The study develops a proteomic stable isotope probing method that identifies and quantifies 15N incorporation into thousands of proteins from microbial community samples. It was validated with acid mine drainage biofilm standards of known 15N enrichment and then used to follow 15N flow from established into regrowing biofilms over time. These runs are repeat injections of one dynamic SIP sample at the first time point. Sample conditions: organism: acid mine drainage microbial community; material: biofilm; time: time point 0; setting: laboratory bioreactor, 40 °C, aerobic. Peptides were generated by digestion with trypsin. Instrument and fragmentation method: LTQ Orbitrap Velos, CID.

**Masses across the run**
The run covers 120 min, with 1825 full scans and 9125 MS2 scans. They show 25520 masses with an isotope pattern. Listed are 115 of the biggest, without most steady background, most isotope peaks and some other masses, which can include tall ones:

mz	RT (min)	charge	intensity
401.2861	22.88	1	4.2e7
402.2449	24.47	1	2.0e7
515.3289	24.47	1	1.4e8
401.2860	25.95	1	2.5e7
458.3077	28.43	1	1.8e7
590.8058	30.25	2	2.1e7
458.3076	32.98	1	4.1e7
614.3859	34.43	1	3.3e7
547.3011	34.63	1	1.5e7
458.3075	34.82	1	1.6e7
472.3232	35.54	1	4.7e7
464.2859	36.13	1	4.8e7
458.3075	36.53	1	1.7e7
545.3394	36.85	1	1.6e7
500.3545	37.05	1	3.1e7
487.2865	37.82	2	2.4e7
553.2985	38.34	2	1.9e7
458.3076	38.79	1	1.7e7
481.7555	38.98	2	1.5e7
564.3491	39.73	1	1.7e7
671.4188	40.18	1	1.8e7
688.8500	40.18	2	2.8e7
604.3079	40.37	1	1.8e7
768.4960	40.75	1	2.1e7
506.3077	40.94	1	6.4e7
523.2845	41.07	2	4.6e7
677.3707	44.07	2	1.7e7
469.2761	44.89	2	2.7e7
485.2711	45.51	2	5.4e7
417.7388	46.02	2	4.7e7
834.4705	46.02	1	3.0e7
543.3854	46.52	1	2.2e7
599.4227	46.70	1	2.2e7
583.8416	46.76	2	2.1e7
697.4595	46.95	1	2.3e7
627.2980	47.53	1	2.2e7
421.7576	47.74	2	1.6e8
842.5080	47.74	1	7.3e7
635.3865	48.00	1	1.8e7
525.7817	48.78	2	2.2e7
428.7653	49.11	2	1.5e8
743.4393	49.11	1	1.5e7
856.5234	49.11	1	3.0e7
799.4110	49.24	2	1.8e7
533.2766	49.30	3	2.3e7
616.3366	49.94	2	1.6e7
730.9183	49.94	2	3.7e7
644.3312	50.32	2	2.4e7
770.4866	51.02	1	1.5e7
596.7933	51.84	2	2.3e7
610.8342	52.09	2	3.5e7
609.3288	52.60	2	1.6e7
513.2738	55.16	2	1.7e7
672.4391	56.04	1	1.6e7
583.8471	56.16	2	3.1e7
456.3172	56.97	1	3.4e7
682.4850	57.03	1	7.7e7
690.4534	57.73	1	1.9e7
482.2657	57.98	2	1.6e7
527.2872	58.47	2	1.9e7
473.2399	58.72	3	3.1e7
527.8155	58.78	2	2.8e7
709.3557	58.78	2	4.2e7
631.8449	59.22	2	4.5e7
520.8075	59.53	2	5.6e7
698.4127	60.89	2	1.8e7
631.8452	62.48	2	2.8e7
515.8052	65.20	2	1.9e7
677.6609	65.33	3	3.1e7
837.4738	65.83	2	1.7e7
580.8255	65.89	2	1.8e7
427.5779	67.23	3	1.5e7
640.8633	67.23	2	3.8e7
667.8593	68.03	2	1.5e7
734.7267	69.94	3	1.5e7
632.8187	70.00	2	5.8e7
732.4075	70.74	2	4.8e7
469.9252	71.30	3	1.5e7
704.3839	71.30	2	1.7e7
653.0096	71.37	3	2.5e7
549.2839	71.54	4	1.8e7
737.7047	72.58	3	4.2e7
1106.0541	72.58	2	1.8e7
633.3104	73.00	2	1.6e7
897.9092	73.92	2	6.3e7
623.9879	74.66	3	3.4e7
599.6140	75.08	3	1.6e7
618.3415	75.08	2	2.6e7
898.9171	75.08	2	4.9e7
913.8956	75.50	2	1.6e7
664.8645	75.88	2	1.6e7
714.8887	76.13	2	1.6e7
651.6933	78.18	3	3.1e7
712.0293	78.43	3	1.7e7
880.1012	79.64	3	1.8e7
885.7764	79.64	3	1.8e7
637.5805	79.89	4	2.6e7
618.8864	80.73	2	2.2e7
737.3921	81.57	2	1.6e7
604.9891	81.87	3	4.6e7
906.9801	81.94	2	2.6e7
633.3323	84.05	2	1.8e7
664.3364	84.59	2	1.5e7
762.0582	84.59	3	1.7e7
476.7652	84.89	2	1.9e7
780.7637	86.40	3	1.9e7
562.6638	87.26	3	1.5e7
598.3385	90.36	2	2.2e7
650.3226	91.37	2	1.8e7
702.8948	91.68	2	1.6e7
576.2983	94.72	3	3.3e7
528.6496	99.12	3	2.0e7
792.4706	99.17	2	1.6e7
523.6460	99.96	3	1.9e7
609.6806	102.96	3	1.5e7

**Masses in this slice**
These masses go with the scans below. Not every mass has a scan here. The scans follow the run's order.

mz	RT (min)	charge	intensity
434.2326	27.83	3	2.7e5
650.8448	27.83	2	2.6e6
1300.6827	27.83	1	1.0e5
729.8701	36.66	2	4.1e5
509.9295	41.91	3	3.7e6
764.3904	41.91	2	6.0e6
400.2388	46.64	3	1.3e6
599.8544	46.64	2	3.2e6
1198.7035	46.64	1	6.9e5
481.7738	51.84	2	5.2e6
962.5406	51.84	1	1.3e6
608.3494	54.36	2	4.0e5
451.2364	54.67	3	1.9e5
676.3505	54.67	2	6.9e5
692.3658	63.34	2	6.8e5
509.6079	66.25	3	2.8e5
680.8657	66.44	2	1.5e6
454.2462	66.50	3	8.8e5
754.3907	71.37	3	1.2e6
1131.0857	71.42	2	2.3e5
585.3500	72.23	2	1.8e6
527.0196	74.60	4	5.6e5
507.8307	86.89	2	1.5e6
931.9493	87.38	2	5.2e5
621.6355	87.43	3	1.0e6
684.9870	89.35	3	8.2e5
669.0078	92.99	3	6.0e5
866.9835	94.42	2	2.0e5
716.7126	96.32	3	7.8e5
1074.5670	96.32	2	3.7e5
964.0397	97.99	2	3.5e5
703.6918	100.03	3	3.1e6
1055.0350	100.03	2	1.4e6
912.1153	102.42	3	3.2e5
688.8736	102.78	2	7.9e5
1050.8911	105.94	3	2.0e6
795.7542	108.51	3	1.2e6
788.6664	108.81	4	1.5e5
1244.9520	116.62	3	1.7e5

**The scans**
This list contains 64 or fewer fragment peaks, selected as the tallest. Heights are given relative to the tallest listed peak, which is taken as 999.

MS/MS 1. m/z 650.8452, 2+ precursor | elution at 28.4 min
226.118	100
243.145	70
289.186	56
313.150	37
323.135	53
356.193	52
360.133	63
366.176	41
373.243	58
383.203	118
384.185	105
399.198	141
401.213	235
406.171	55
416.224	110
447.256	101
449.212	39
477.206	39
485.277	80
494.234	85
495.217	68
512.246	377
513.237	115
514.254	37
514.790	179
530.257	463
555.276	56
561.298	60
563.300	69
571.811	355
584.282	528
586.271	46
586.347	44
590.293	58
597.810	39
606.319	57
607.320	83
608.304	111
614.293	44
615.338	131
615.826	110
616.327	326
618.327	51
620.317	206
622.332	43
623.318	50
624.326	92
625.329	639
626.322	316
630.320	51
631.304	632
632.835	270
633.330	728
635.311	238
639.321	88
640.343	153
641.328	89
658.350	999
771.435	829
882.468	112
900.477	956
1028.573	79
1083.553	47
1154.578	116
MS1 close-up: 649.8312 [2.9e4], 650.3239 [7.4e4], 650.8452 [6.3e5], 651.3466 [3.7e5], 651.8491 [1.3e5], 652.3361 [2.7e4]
What it could be:
1. ASNKEIPNGTAAK	high
Ions assigned: y3 +AAK at 289.186, y5 +GT at 447.256, y6 +N at 561.298, y7 +P at 658.350, y8 +I at 771.435, y9 +E at 900.477, y10 +K at 1028.573, y10^2 at 514.790, y11^2 +N at 571.811, b4 at 401.213, b5 +E at 530.257, b12 at 1154.578, y7-H2O at 640.343, y7-NH3 at 641.328, y9-H2O at 882.468, y11-NH3^2 at 563.300, y12-H2O^2 at 606.319, b4-H2O at 383.203, b4-NH3 at 384.185, b5-H2O at 512.246, b6-H2O at 625.329, internal NK at 243.145

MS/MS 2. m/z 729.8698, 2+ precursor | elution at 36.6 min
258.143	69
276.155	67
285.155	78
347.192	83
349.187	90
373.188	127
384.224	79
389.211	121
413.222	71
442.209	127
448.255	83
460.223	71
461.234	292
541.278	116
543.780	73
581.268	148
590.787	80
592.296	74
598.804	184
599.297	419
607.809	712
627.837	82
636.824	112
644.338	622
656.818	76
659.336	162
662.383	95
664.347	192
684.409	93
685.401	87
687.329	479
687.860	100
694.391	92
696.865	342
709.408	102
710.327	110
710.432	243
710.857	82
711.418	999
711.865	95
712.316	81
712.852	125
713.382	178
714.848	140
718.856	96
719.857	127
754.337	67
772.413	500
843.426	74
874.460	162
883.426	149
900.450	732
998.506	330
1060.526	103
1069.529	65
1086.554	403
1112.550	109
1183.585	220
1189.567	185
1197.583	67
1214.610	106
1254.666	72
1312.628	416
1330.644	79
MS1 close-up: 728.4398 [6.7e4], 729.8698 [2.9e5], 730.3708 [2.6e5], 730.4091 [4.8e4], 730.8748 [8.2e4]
What it could be:
1. MIQSVGRPENAEK	high
Ions assigned: y2 +EK at 276.155, y3 +A at 347.192, y4 +N at 461.234, y6 +PE at 687.329, y7 +R at 843.426, y8 +G at 900.450, y10 +SV at 1086.554, y10^2 at 543.780, y11 +Q at 1214.610, y11^2 at 607.809, y12^2 +I at 664.347, b3 +MIQ at 373.188, b4 +S at 460.223, b7 +VGR at 772.413, b9 +PE at 998.506, b10 +N at 1112.550, b11 +A at 1183.585, b11^2 at 592.296, b12 +E at 1312.628, b12^2 at 656.818, y2-H2O at 258.143, y8-NH3 at 883.426, y10-NH3 at 1069.529, y11-NH3 at 1197.583, y11-H2O^2 at 598.804, b4-H2O at 442.209, b5-H2O at 541.278

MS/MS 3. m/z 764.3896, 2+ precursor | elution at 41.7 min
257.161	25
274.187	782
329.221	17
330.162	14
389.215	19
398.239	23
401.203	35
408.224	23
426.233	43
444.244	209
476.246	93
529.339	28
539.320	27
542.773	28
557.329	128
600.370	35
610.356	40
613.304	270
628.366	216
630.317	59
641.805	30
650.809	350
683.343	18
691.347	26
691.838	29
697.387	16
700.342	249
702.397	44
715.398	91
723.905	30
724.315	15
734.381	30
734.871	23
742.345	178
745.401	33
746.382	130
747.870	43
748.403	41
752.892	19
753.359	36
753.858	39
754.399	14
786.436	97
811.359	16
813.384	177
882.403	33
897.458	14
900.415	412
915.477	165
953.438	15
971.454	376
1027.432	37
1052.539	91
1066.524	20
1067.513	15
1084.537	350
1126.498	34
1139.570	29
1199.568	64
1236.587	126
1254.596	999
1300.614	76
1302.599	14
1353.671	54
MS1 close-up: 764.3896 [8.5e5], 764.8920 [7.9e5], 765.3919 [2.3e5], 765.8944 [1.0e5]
What it could be:
1. KVTDLASAEHSDVR	high
Ions assigned: y2 +VR at 274.187, y3 +D at 389.215, y4 +S at 476.246, y5 +H at 613.304, y6 +E at 742.345, y7 +A at 813.384, y8 +S at 900.415, y9 +A at 971.454, y10 +L at 1084.537, y10^2 at 542.773, y11 +D at 1199.568, y12 +T at 1300.614, y12^2 at 650.809, y13^2 +V at 700.342, b3 +KVT at 329.221, b4 +D at 444.244, b5 +L at 557.329, b6 +A at 628.366, b7 +S at 715.398, b8 +A at 786.436, b9 +E at 915.477, b10 +H at 1052.539, b11 +S at 1139.570, b12 +D at 1254.596, b13 +V at 1353.671, y2-NH3 at 257.161, y8-H2O at 882.403, y9-H2O at 953.438, y10-H2O at 1066.524, y10-NH3 at 1067.513, y12-H2O^2 at 641.805, b4-H2O at 426.233, b5-H2O at 539.320, b6-H2O at 610.356, b7-H2O at 697.387, b12-H2O at 1236.587, a6 at 600.370, internal TDLA at 401.203

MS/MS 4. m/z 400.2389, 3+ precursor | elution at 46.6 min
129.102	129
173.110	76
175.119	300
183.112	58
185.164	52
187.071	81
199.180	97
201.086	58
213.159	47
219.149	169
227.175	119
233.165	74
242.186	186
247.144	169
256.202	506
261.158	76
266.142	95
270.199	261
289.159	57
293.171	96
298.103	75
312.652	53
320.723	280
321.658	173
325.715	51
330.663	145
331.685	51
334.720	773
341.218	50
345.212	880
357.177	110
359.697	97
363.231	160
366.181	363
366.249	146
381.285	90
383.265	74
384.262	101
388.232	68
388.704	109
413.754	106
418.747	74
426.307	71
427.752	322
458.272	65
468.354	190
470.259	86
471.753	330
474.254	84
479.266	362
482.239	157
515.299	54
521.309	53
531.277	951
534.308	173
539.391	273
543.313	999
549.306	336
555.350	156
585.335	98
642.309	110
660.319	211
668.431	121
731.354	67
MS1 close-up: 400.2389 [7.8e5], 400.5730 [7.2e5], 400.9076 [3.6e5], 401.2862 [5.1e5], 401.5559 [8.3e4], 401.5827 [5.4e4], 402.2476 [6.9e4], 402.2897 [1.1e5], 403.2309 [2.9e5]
What it could be:
1. IKILAEGEPTK	high
Ions assigned: y3 +PTK at 345.212, y3^2 at 173.110, y4 +E at 474.254, y5 +G at 531.277, y5^2 at 266.142, y6 +E at 660.319, y6^2 at 330.663, y7 +A at 731.354, y7^2 at 366.181, y9^2 +IL at 479.266, y10^2 +K at 543.313, b2 +IK at 242.186, b4 +IL at 468.354, b5 +A at 539.391, b5^2 at 270.199, b6 +E at 668.431, b6^2 at 334.720, b7^2 +G at 363.231, b8^2 +E at 427.752, y1-H2O at 129.102, y6-H2O at 642.309, y6-H2O^2 at 321.658, y7-H2O^2 at 357.177, y9-H2O^2 at 470.259, y10-H2O^2 at 534.308, b6-H2O^2 at 325.715, b8-H2O^2 at 418.747, internal EG at 187.071, internal IL-CO at 199.180, internal AE at 201.086, internal IL at 227.175, internal KILA at 426.307

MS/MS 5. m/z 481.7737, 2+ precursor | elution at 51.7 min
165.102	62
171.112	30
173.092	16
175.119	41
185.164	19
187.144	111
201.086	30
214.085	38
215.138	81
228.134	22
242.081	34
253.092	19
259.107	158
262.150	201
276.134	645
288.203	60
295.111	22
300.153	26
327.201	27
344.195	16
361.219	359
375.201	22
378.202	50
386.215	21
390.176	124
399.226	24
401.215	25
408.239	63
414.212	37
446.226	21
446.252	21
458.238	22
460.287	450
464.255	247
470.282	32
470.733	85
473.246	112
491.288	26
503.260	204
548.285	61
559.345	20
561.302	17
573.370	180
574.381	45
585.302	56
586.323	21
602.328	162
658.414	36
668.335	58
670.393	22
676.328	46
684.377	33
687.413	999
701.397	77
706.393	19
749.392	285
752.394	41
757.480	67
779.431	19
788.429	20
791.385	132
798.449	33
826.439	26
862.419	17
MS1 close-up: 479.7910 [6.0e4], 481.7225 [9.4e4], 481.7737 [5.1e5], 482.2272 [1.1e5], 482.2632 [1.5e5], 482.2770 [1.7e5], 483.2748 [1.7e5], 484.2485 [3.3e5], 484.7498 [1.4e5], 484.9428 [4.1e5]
What it could be:
1. FQNLVVSR	high
Ions assigned: y1 +R at 175.119, y2 +S at 262.150, y3 +V at 361.219, y4 +V at 460.287, y5 +L at 573.370, y6 +N at 687.413, y7^2 +Q at 408.239, b2 +FQ at 276.134, b3 +N at 390.176, b4 +L at 503.260, b5 +V at 602.328, b6 +V at 701.397, b7 +S at 788.429, y3-NH3 at 344.195, y6-NH3 at 670.393, y7-NH3 at 798.449, b2-NH3 at 259.107, b5-NH3 at 585.302, internal NL at 228.134, internal NLV at 327.201

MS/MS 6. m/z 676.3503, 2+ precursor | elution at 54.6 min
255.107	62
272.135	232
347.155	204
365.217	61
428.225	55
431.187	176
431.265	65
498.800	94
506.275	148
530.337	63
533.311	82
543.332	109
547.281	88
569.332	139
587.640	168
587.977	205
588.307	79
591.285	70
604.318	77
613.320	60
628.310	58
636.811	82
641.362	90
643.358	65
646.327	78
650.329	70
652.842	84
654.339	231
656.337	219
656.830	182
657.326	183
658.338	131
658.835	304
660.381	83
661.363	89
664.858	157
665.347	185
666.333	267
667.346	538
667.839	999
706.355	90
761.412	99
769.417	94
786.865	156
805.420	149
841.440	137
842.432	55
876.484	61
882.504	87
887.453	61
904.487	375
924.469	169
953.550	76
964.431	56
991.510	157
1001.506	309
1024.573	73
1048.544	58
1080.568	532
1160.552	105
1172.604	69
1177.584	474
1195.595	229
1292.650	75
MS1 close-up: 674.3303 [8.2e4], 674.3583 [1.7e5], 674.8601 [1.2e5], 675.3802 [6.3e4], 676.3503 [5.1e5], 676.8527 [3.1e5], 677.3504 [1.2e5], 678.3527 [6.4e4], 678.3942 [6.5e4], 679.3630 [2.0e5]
What it could be:
1. RDGVYTLVSGER	high
Ions assigned: y5 at 547.281, y7 +TL at 761.412, y8 +Y at 924.469, y10 +GV at 1080.568, y11 +D at 1195.595, b2 +RD at 272.135, b4 +GV at 428.225, b5 +Y at 591.285, b7 +TL at 805.420, b8 +V at 904.487, b9 +S at 991.510, b10 +G at 1048.544, b11 +E at 1177.584, y4-NH3 at 431.187, b2-NH3 at 255.107, b8-NH3 at 887.453, b11-NH3 at 1160.552, precursor-H2O^2 at 667.346, precursor-NH3^2 at 667.839

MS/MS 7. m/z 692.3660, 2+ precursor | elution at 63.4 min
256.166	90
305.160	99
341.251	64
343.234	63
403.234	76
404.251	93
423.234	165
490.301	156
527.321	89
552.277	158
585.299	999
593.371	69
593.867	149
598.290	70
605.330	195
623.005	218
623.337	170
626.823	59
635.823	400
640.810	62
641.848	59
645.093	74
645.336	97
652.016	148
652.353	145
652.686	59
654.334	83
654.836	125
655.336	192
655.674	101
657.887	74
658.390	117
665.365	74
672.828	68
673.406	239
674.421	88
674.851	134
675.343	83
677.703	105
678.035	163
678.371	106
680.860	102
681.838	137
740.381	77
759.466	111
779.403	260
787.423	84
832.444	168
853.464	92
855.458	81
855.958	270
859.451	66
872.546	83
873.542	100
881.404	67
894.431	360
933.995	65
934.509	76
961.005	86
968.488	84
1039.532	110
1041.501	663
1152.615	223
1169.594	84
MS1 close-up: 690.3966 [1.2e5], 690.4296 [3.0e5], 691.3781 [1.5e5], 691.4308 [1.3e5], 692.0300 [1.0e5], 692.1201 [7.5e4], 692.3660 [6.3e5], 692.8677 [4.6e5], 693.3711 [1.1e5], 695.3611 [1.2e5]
What it could be:
1. ITKFDNIEFTR	high
Ions assigned: y3 +FTR at 423.234, y4 +E at 552.277, y5 +I at 665.365, y6 +N at 779.403, y7 +D at 894.431, y8 +F at 1041.501, y9 +K at 1169.594, y9^2 at 585.299, y10^2 +T at 635.823, b3 +ITK at 343.234, b4 +F at 490.301, b5 +D at 605.330, y10-H2O^2 at 626.823

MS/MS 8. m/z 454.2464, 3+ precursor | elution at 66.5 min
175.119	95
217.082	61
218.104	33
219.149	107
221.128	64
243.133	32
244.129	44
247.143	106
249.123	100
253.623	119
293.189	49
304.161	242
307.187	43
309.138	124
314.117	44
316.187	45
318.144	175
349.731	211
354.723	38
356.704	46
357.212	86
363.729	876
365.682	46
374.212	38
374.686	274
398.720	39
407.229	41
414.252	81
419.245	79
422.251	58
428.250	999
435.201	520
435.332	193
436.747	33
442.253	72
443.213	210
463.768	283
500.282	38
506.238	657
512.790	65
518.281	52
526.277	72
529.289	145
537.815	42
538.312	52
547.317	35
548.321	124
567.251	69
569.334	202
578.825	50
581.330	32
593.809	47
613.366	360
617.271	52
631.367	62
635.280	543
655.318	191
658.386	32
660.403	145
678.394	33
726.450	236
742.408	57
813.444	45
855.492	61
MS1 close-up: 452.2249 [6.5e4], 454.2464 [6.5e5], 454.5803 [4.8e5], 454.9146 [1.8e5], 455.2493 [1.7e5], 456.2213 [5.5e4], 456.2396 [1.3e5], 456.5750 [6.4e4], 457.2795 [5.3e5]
What it could be:
1. LRTEILEAMER	high
Ions assigned: y1 +R at 175.119, y2 +E at 304.161, y3 +M at 435.201, y3^2 at 218.104, y4 +A at 506.238, y4^2 at 253.623, y5 +E at 635.280, y5^2 at 318.144, y6^2 +L at 374.686, b4 at 500.282, b5 +I at 613.366, b5^2 at 307.187, b6 +L at 726.450, b6^2 at 363.729, b7 +E at 855.492, b7^2 at 428.250, b8^2 +A at 463.768, b9^2 +M at 529.289, b10^2 +E at 593.809, y5-H2O at 617.271, y5-H2O^2 at 309.138, y6-H2O^2 at 365.682, b6-H2O^2 at 354.723, b7-H2O^2 at 419.245, internal EI at 243.133

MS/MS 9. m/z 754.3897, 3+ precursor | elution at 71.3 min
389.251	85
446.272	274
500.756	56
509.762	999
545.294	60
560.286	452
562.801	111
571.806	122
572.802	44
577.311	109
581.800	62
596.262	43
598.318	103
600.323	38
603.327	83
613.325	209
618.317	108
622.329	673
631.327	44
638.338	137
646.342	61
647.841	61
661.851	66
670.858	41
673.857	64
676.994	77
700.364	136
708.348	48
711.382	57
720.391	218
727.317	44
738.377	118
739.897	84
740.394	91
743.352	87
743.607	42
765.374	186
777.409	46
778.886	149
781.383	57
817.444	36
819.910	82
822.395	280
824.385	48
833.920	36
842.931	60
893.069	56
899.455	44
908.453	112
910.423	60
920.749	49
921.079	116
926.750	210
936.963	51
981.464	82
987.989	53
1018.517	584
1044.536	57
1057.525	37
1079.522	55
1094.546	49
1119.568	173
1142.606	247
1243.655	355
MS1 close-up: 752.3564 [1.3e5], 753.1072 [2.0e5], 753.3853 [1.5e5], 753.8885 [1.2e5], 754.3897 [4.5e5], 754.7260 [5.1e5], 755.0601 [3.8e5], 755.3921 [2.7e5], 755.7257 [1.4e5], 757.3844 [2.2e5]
What it could be:
1. AVENAIKTDTVTPVGGMMGTLR	fairly high
Ions assigned: y3 +TLR at 389.251, y4 +G at 446.272, y5 +M at 577.311, y6 +M at 708.348, y7 +G at 765.374, y8 +G at 822.395, y10 +PV at 1018.517, y10^2 at 509.762, y11 +T at 1119.568, y11^2 at 560.286, b6 at 598.318, b11 at 1142.606, b11^2 at 571.806, b12 +T at 1243.655, b12^2 at 622.329, b13^2 +P at 670.858, b14^2 +V at 720.391, b16^2 +GG at 777.409, b17^2 +M at 842.931, b18^2 +M at 908.453, b19^2 +G at 936.963, y10-H2O^2 at 500.756, b11-H2O^2 at 562.801, b12-H2O^2 at 613.325, b13-H2O^2 at 661.851, b14-H2O^2 at 711.382, b15-H2O^2 at 739.897, b15-NH3^2 at 740.394, b17-H2O^2 at 833.920, b18-H2O^2 at 899.455

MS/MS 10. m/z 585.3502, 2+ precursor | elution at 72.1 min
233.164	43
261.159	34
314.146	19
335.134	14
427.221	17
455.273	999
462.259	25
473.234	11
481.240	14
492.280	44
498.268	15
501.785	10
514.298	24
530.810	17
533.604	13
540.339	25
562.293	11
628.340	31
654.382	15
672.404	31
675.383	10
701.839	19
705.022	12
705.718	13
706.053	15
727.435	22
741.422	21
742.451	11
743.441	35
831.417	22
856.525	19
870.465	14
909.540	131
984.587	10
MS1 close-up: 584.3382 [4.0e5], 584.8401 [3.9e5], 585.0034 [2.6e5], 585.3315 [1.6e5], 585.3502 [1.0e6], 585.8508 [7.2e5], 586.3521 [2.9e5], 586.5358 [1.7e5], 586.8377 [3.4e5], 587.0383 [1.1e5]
What it could be: unassigned

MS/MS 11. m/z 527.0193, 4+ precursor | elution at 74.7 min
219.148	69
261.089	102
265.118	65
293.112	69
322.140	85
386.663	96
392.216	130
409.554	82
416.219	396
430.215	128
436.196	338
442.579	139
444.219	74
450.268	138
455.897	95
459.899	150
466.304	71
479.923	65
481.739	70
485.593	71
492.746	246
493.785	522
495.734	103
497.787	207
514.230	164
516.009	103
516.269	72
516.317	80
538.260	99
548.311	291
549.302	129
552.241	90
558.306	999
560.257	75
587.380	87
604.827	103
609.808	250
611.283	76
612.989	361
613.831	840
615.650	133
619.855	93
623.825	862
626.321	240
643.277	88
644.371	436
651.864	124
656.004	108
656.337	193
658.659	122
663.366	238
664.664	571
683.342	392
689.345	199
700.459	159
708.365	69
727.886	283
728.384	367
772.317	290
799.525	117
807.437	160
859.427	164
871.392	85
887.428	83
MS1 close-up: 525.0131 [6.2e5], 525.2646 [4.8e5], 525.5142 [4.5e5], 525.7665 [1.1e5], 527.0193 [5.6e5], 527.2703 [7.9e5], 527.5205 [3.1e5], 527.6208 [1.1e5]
What it could be:
1. LN(deam)KIEEMMESGQ(deam)ISRLPK	medium
Ions assigned: y8^2 at 450.268, y9^2 +S at 493.785, y10^2 +E at 558.306, y11^2 +M at 623.825, y11^3 at 416.219, y12^2 +M at 689.345, y12^3 at 459.899, y16^3 at 626.321, y17^3 +N(deam) at 664.664, b6 at 728.384, b7 +M at 859.427, b7^2 at 430.215, b8^2 +M at 495.734, b9^2 +E at 560.257, y10-H2O^2 at 549.302

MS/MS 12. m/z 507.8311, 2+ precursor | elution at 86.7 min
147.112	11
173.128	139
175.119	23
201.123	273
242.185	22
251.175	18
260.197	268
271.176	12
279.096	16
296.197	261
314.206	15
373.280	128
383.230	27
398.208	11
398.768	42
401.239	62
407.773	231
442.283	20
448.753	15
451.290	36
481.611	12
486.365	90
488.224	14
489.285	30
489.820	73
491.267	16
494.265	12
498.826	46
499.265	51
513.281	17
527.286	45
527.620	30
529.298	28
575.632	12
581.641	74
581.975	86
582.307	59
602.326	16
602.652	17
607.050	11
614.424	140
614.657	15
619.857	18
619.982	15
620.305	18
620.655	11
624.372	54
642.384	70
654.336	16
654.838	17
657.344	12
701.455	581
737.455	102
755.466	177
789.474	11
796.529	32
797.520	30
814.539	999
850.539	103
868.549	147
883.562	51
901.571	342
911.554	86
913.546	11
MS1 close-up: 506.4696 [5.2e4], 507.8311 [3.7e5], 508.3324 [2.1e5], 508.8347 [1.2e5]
What it could be:
1. ISLSQLLLK	high
Ions assigned: y1 +K at 147.112, y2 +L at 260.197, y3 +L at 373.280, y4 +L at 486.365, y5 +Q at 614.424, y6 +S at 701.455, y7 +L at 814.539, y7^2 at 407.773, y8 +S at 901.571, y8^2 at 451.290, b2 +IS at 201.123, b3 +L at 314.206, b4 +S at 401.239, b5 +Q at 529.298, b6 +L at 642.384, b7 +L at 755.466, b8 +L at 868.549, y2-H2O at 242.185, y7-H2O at 796.529, y7-NH3 at 797.520, y7-H2O^2 at 398.768, y8-H2O at 883.562, y8-H2O^2 at 442.283, b3-H2O at 296.197, b4-H2O at 383.230, b6-H2O at 624.372, b7-H2O at 737.455, b8-H2O at 850.539, a2 at 173.128, precursor-H2O^2 at 498.826

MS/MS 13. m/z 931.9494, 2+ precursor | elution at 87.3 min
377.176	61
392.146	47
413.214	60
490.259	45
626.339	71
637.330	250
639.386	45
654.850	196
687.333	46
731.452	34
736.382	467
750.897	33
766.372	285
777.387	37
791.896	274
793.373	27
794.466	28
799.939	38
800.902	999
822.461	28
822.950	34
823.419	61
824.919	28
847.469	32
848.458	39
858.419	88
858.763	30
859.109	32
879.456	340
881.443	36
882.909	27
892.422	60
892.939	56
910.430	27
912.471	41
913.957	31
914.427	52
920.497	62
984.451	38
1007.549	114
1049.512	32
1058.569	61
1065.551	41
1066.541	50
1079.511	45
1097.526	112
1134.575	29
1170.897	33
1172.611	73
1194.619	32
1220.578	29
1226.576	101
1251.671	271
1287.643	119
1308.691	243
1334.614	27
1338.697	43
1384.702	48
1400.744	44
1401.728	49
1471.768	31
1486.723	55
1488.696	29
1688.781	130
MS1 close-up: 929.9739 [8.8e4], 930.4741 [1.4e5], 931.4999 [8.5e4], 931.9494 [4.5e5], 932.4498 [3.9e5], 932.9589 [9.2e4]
What it could be:
1. FDEYGPFKIEFISN(deam)R	high
Ions assigned: y3 +SN(deam)R at 377.176, y4 +I at 490.259, y5 +F at 637.330, y6 +E at 766.372, y7 +I at 879.456, y8 +K at 1007.549, y10 +PF at 1251.671, y10^2 at 626.339, y11 +G at 1308.691, y11^2 at 654.850, y12 +Y at 1471.768, y12^2 at 736.382, y13^2 +E at 800.902, y14^2 +D at 858.419, b3 +FDE at 392.146, b8 at 984.451, b9 +I at 1097.526, b10 +E at 1226.576, b12 +FI at 1486.723, b14 +SN(deam) at 1688.781, y13-H2O^2 at 791.896, b9-H2O at 1079.511

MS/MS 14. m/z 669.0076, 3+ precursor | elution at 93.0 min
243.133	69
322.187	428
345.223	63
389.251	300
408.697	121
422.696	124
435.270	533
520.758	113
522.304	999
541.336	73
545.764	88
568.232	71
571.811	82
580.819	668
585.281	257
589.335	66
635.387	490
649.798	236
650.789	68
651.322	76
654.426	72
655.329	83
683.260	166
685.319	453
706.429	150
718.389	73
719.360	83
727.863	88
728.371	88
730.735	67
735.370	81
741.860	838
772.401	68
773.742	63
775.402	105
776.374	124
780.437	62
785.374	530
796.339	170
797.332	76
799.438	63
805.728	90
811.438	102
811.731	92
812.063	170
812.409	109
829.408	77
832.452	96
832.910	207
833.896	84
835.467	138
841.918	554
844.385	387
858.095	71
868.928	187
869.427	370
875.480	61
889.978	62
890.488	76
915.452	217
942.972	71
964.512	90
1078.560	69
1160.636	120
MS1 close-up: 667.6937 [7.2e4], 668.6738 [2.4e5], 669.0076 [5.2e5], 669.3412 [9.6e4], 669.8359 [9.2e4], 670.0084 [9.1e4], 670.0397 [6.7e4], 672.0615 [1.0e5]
What it could be: no reliable match

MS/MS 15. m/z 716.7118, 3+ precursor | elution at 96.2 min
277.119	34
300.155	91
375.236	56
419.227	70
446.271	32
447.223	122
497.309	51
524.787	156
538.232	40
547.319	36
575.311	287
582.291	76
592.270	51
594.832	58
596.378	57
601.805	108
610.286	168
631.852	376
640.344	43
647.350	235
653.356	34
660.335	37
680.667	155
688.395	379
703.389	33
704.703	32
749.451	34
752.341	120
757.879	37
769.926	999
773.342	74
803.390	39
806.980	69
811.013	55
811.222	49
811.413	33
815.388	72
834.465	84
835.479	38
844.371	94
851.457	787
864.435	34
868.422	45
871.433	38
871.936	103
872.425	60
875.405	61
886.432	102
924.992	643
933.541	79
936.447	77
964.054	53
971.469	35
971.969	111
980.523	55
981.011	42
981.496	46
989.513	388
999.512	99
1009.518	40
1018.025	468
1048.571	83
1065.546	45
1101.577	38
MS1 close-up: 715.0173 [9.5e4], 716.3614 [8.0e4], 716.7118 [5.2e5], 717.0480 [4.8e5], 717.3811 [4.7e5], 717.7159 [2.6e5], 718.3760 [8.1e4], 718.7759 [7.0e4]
What it could be:
1. LGEFYYIITPSDVFLDKK	high
Ions assigned: y6 at 749.451, y9 +PSD at 1048.571, y9^2 at 524.787, y10^2 +T at 575.311, y11^2 +I at 631.852, y12^2 +I at 688.395, y13^2 +Y at 769.926, y14^2 +Y at 851.457, y15^2 +F at 924.992, y16^2 +E at 989.513, y17^2 +G at 1018.025, b3 +LGE at 300.155, b4 +F at 447.223, b5 +Y at 610.286, b6 +Y at 773.342, b7 +I at 886.432, b8 +I at 999.512, y17-NH3^2 at 1009.518, b5-H2O at 592.270, b7-H2O at 868.422, a4 at 419.227, a5 at 582.291, internal EF at 277.119

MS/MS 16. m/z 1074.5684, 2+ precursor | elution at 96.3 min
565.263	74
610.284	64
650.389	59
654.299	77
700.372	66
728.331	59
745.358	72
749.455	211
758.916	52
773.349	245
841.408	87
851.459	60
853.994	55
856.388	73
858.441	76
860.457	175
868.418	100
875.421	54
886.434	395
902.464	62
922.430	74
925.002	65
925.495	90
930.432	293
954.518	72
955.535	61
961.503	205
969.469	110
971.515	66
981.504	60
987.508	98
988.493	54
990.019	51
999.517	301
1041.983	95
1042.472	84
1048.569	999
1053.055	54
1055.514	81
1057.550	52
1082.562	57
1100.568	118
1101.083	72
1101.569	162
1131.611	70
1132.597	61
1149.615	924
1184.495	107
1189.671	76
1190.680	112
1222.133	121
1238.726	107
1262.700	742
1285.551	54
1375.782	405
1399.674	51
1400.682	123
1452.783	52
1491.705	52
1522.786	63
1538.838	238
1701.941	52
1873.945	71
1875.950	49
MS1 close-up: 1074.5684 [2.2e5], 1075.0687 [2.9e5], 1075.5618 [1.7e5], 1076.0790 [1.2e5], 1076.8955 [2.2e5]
The same neutral mass as scan 15, at another charge and at about the same time. Shared peaks include that scan's b5, b6, b7, b8, y6, y9, y14^2 and y15^2.
What it could be:
1. LGEFYYIITPSDVFLDKK	high
Ions assigned: y5 at 650.389, y6 +V at 749.455, y9 +PSD at 1048.569, y10 +T at 1149.615, y11 +I at 1262.700, y12 +I at 1375.782, y13 +Y at 1538.838, y14^2 +Y at 851.459, y15^2 +F at 925.002, b5 at 610.284, b6 +Y at 773.349, b7 +I at 886.434, b8 +I at 999.517, b9 +T at 1100.568, b12 +PSD at 1399.674, y10-H2O at 1131.611, y10-NH3 at 1132.597, b7-H2O at 868.418, b8-H2O at 981.504, b9-H2O at 1082.562, a6 at 745.358, a7 at 858.441, b9 13C at 1101.569

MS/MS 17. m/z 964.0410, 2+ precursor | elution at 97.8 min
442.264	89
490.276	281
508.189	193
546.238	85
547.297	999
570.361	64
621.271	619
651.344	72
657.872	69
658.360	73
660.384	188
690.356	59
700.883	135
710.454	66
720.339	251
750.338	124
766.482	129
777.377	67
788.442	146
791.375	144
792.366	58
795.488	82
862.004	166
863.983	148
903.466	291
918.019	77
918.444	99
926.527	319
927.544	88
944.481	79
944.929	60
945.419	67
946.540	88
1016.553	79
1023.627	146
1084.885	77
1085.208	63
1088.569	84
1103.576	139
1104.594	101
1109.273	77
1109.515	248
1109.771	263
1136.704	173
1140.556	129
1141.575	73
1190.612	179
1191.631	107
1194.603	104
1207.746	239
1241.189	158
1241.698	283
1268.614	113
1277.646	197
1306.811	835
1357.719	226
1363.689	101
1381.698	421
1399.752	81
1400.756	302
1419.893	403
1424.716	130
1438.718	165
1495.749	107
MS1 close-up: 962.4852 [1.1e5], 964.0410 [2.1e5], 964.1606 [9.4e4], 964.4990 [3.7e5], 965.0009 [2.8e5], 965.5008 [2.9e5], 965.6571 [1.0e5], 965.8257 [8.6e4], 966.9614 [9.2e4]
What it could be:
1. SIQLKPVGTVLAVLSTDEG	high
Ions assigned: y5 at 508.189, y6 +L at 621.271, y7 +V at 720.339, y8 +A at 791.375, y14 at 1357.719, y17^2 +QLK at 863.983, b4 at 442.264, b5 +K at 570.361, b7 +PV at 766.482, b10 +GTV at 1023.627, b11 +L at 1136.704, b12 +A at 1207.746, b13 +V at 1306.811, b14 +L at 1419.893, b14^2 at 710.454, b17^2 +STD at 862.004, b18^2 +E at 926.527, b16-H2O^2 at 795.488, b18-NH3^2 at 918.019

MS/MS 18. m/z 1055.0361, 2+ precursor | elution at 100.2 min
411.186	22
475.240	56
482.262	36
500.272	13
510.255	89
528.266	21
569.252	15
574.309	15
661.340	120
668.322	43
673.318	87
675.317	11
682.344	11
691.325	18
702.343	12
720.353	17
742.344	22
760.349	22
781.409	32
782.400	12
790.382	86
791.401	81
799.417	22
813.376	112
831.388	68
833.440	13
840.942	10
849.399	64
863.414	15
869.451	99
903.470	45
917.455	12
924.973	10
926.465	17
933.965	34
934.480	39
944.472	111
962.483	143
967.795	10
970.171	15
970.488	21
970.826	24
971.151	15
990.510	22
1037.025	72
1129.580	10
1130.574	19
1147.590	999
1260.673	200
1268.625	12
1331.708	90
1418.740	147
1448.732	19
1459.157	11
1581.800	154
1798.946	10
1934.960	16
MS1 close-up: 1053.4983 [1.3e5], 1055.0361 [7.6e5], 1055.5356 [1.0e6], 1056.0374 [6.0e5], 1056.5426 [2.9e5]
What it could be:
1. ELEGVYSALPFLQ(deam)SVYHR	high
Ions assigned: y3 +YHR at 475.240, y4 +V at 574.309, y5 +S at 661.340, y6 +Q(deam) at 790.382, y7 +L at 903.470, y9 +PF at 1147.590, y10 +L at 1260.673, y11 +A at 1331.708, y12 +S at 1418.740, y13 +Y at 1581.800, y13^2 at 791.401, y14^2 +V at 840.942, y15^2 +G at 869.451, y16^2 +E at 933.965, y17^2 +L at 990.510, b5 at 528.266, b6 +Y at 691.325, b8 +SA at 849.399, b9 +L at 962.483, b13 at 1448.732, b17 at 1934.960, y9-H2O at 1129.580, y13-H2O^2 at 782.400, y16-H2O^2 at 924.973, b4-H2O at 411.186, b5-H2O at 510.255, b6-H2O at 673.318, b7-H2O at 760.349, b8-H2O at 831.388, b9-H2O at 944.472, a5 at 500.272, a9 at 934.480

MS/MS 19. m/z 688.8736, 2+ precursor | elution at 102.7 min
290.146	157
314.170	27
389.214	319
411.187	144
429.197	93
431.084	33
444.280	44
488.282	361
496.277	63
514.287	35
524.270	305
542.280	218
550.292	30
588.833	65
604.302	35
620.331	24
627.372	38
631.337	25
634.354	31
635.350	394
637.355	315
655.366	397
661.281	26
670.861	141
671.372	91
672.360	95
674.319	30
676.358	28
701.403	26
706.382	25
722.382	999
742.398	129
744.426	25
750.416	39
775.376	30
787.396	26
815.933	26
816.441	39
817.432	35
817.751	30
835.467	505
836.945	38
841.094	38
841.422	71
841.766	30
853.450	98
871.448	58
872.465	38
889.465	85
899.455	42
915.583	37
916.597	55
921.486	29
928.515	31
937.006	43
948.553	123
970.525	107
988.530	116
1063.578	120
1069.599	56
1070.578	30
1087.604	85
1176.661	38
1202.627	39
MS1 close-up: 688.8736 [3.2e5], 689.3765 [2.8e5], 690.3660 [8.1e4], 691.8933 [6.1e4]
What it could be:
1. EALDLLSFVVDR	high
Ions assigned: y2 +DR at 290.146, y3 +V at 389.214, y4 +V at 488.282, y5 +F at 635.350, y6 +S at 722.382, y7 +L at 835.467, y8 +L at 948.553, y9 +D at 1063.578, y10 +L at 1176.661, y10^2 at 588.833, b3 +EAL at 314.170, b4 +D at 429.197, b5 +L at 542.280, b6 +L at 655.366, b7 +S at 742.398, b8 +F at 889.465, b9 +V at 988.530, b10 +V at 1087.604, b11 +D at 1202.627, b4-H2O at 411.187, b5-H2O at 524.270, b6-H2O at 637.355, b8-H2O at 871.448, b9-H2O at 970.525, b10-H2O at 1069.599, a5 at 514.287, a6 at 627.372

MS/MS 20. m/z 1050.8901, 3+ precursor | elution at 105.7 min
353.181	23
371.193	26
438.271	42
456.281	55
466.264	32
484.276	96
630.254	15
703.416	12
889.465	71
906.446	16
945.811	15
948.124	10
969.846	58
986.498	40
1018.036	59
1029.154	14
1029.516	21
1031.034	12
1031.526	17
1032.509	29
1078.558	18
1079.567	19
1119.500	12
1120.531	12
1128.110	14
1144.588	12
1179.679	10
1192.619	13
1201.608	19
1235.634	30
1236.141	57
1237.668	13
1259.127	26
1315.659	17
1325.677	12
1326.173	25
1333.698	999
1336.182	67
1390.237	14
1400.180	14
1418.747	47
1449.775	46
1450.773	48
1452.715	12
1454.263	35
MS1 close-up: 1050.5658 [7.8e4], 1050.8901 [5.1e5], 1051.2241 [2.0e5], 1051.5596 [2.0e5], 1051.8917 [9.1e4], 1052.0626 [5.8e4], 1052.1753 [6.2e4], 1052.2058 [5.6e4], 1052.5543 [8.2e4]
What it could be:
1. EIAGIPVSQVAIGSCTNSSYKDLLGIAAIMK picked at isotope +1	fairly high
Ions assigned: y7 at 703.416, y19^2 at 986.498, y21^2 +AI at 1078.558, y24^2 +SQV at 1235.634, y26^2 +PV at 1333.698, y27^2 +I at 1390.237, y28^2 +G at 1418.747, y29^2 +A at 1454.263, y29^3 at 969.846, b4 at 371.193, b5 +I at 484.276, b4-H2O at 353.181, b5-H2O at 466.264, b27-NH3^2 at 1336.182, a5 at 456.281, y24^2 13C at 1236.141

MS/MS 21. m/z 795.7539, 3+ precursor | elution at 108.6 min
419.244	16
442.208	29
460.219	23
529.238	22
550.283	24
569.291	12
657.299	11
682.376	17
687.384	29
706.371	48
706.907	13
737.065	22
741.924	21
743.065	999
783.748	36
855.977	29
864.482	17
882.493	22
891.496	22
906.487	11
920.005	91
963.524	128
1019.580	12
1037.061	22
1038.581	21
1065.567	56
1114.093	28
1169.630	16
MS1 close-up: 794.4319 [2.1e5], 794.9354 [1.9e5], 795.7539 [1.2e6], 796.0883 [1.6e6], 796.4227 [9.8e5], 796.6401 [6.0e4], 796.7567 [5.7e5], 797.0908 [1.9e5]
What it could be:
1. GTPGFSGADLANLVN(deam)EAALLAARR	low
2. GTPGFSGADLAN(deam)LVNEAALLAARR	very low
Positional isomers that this scan does not fully resolve.
Ions assigned, taking the likeliest candidate: y14^2 at 741.924, y16^2 +DL at 855.977, y17^2 +A at 891.496, y18^2 +G at 920.005, y19^2 +S at 963.524, y20^2 +F at 1037.061, y21^2 +G at 1065.567, y22^2 +P at 1114.093, y22^3 at 743.065, b5 at 460.219, y17-H2O^2 at 882.493, b5-H2O at 442.208, b6-H2O at 529.238, b8-H2O at 657.299

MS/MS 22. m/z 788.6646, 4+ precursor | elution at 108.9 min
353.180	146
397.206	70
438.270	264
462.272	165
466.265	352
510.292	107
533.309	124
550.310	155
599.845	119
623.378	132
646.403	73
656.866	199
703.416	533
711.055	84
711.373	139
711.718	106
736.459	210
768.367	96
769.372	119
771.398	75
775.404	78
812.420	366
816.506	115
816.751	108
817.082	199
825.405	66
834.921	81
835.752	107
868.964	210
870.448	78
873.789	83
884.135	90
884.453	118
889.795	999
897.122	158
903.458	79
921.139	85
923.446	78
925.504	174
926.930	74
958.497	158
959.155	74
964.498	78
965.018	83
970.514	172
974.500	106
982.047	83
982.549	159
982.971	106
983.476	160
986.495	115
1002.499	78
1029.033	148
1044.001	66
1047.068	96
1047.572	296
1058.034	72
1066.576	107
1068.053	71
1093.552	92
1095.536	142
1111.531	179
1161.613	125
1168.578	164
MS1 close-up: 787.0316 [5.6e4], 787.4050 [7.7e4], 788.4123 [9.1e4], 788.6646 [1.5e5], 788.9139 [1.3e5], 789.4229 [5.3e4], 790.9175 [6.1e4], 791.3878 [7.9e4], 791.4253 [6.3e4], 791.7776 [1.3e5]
What it could be:
1. EIAGIPVSQVAIGSCTN(deam)SSYKDLLGIAAIMK picked at isotope +1	low
2. EIAGIPVSQ(deam)VAIGSCTNSSYKDLLGIAAIMK picked at isotope +1	low
Ions assigned, taking the likeliest candidate: y4 at 462.272, y5 +A at 533.309, y6 +I at 646.403, y7 +G at 703.416, y8 +L at 816.506, y18^2 at 958.497, y26^3 at 889.795, b22^2 at 1111.531, b4-H2O at 353.180, b5-H2O at 466.265, b11-H2O at 1047.572

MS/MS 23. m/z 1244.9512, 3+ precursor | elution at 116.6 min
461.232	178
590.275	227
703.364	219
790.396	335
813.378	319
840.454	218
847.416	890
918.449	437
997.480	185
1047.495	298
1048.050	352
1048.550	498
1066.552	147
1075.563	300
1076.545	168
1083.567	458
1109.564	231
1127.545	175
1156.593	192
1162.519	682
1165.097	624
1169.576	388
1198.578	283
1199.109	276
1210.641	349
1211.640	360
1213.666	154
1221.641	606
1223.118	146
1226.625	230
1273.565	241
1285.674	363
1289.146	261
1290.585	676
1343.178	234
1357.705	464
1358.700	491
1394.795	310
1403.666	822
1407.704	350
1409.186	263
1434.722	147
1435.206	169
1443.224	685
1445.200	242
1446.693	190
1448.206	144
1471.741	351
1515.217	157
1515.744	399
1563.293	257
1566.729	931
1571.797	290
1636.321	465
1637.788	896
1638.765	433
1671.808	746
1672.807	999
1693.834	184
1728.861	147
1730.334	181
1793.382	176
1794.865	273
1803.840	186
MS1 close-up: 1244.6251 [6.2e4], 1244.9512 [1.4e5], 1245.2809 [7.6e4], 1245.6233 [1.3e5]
What it could be:
1. IRAELEQPEILALEMMNLAYLQDEAGSLENAEK picked at isotope +1	high
Ions assigned: y4 at 461.232, y5 +E at 590.275, y6 +L at 703.364, y7 +S at 790.396, y8 +G at 847.416, y9 +A at 918.449, y10 +E at 1047.495, y11 +D at 1162.519, y12 +Q at 1290.585, y13 +L at 1403.666, y14 +Y at 1566.729, y15 +A at 1637.788, y26^2 at 1446.693, b7 at 840.454, b9 +PE at 1066.552, b18^2 at 1048.050, b19^2 +A at 1083.567, b20^2 +Y at 1165.097, b21^2 +L at 1221.641, b22^2 +Q at 1285.674, b23^2 +D at 1343.178, b24^2 +E at 1407.704, b25^2 +A at 1443.224, b26^2 +G at 1471.741, b28^2 +SL at 1571.797, b29^2 +E at 1636.321, b31^2 +NA at 1728.861, b32^2 +E at 1793.382, y12-NH3 at 1273.565, b9-H2O at 1048.550, b20-NH3^2 at 1156.593, b25-NH3^2 at 1434.722, b28-NH3^2 at 1563.293

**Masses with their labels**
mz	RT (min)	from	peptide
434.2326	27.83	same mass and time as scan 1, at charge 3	ASNKEIPNGTAAK
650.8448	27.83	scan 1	ASNKEIPNGTAAK
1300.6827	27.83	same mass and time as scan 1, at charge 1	ASNKEIPNGTAAK
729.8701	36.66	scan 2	MIQSVGRPENAEK
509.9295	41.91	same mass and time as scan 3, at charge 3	KVTDLASAEHSDVR
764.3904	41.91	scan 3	KVTDLASAEHSDVR
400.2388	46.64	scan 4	IKILAEGEPTK
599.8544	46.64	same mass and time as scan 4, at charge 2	IKILAEGEPTK
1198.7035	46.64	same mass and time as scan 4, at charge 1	IKILAEGEPTK
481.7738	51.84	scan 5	FQNLVVSR
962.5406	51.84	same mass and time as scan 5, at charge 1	FQNLVVSR
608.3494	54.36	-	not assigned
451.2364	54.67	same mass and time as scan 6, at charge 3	RDGVYTLVSGER
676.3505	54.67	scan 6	RDGVYTLVSGER
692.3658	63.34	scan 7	ITKFDNIEFTR
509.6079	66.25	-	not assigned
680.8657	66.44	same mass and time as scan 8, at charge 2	LRTEILEAMER
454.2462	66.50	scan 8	LRTEILEAMER
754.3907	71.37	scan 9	AVENAIKTDTVTPVGGMMGTLR
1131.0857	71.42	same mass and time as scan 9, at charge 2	AVENAIKTDTVTPVGGMMGTLR
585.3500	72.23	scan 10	not assigned
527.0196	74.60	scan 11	LN(deam)KIEEMMESGQ(deam)ISRLPK (uncertain)
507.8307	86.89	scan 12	ISLSQLLLK
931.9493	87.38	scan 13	FDEYGPFKIEFISN(deam)R
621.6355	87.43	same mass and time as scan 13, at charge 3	FDEYGPFKIEFISN(deam)R
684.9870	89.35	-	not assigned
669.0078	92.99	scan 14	not assigned
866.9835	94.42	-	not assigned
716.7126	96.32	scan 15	LGEFYYIITPSDVFLDKK
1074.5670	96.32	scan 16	LGEFYYIITPSDVFLDKK
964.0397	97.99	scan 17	SIQLKPVGTVLAVLSTDEG
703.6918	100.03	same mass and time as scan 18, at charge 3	ELEGVYSALPFLQ(deam)SVYHR
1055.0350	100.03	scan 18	ELEGVYSALPFLQ(deam)SVYHR
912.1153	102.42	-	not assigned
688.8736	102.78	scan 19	EALDLLSFVVDR
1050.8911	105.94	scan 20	EIAGIPVSQVAIGSCTNSSYKDLLGIAAIMK picked at isotope +1
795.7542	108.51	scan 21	GTPGFSGADLANLVN(deam)EAALLAARR (only a guess)
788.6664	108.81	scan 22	EIAGIPVSQVAIGSCTN(deam)SSYKDLLGIAAIMK picked at isotope +1 (uncertain)
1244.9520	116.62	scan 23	IRAELEQPEILALEMMNLAYLQDEAGSLENAEK picked at isotope +1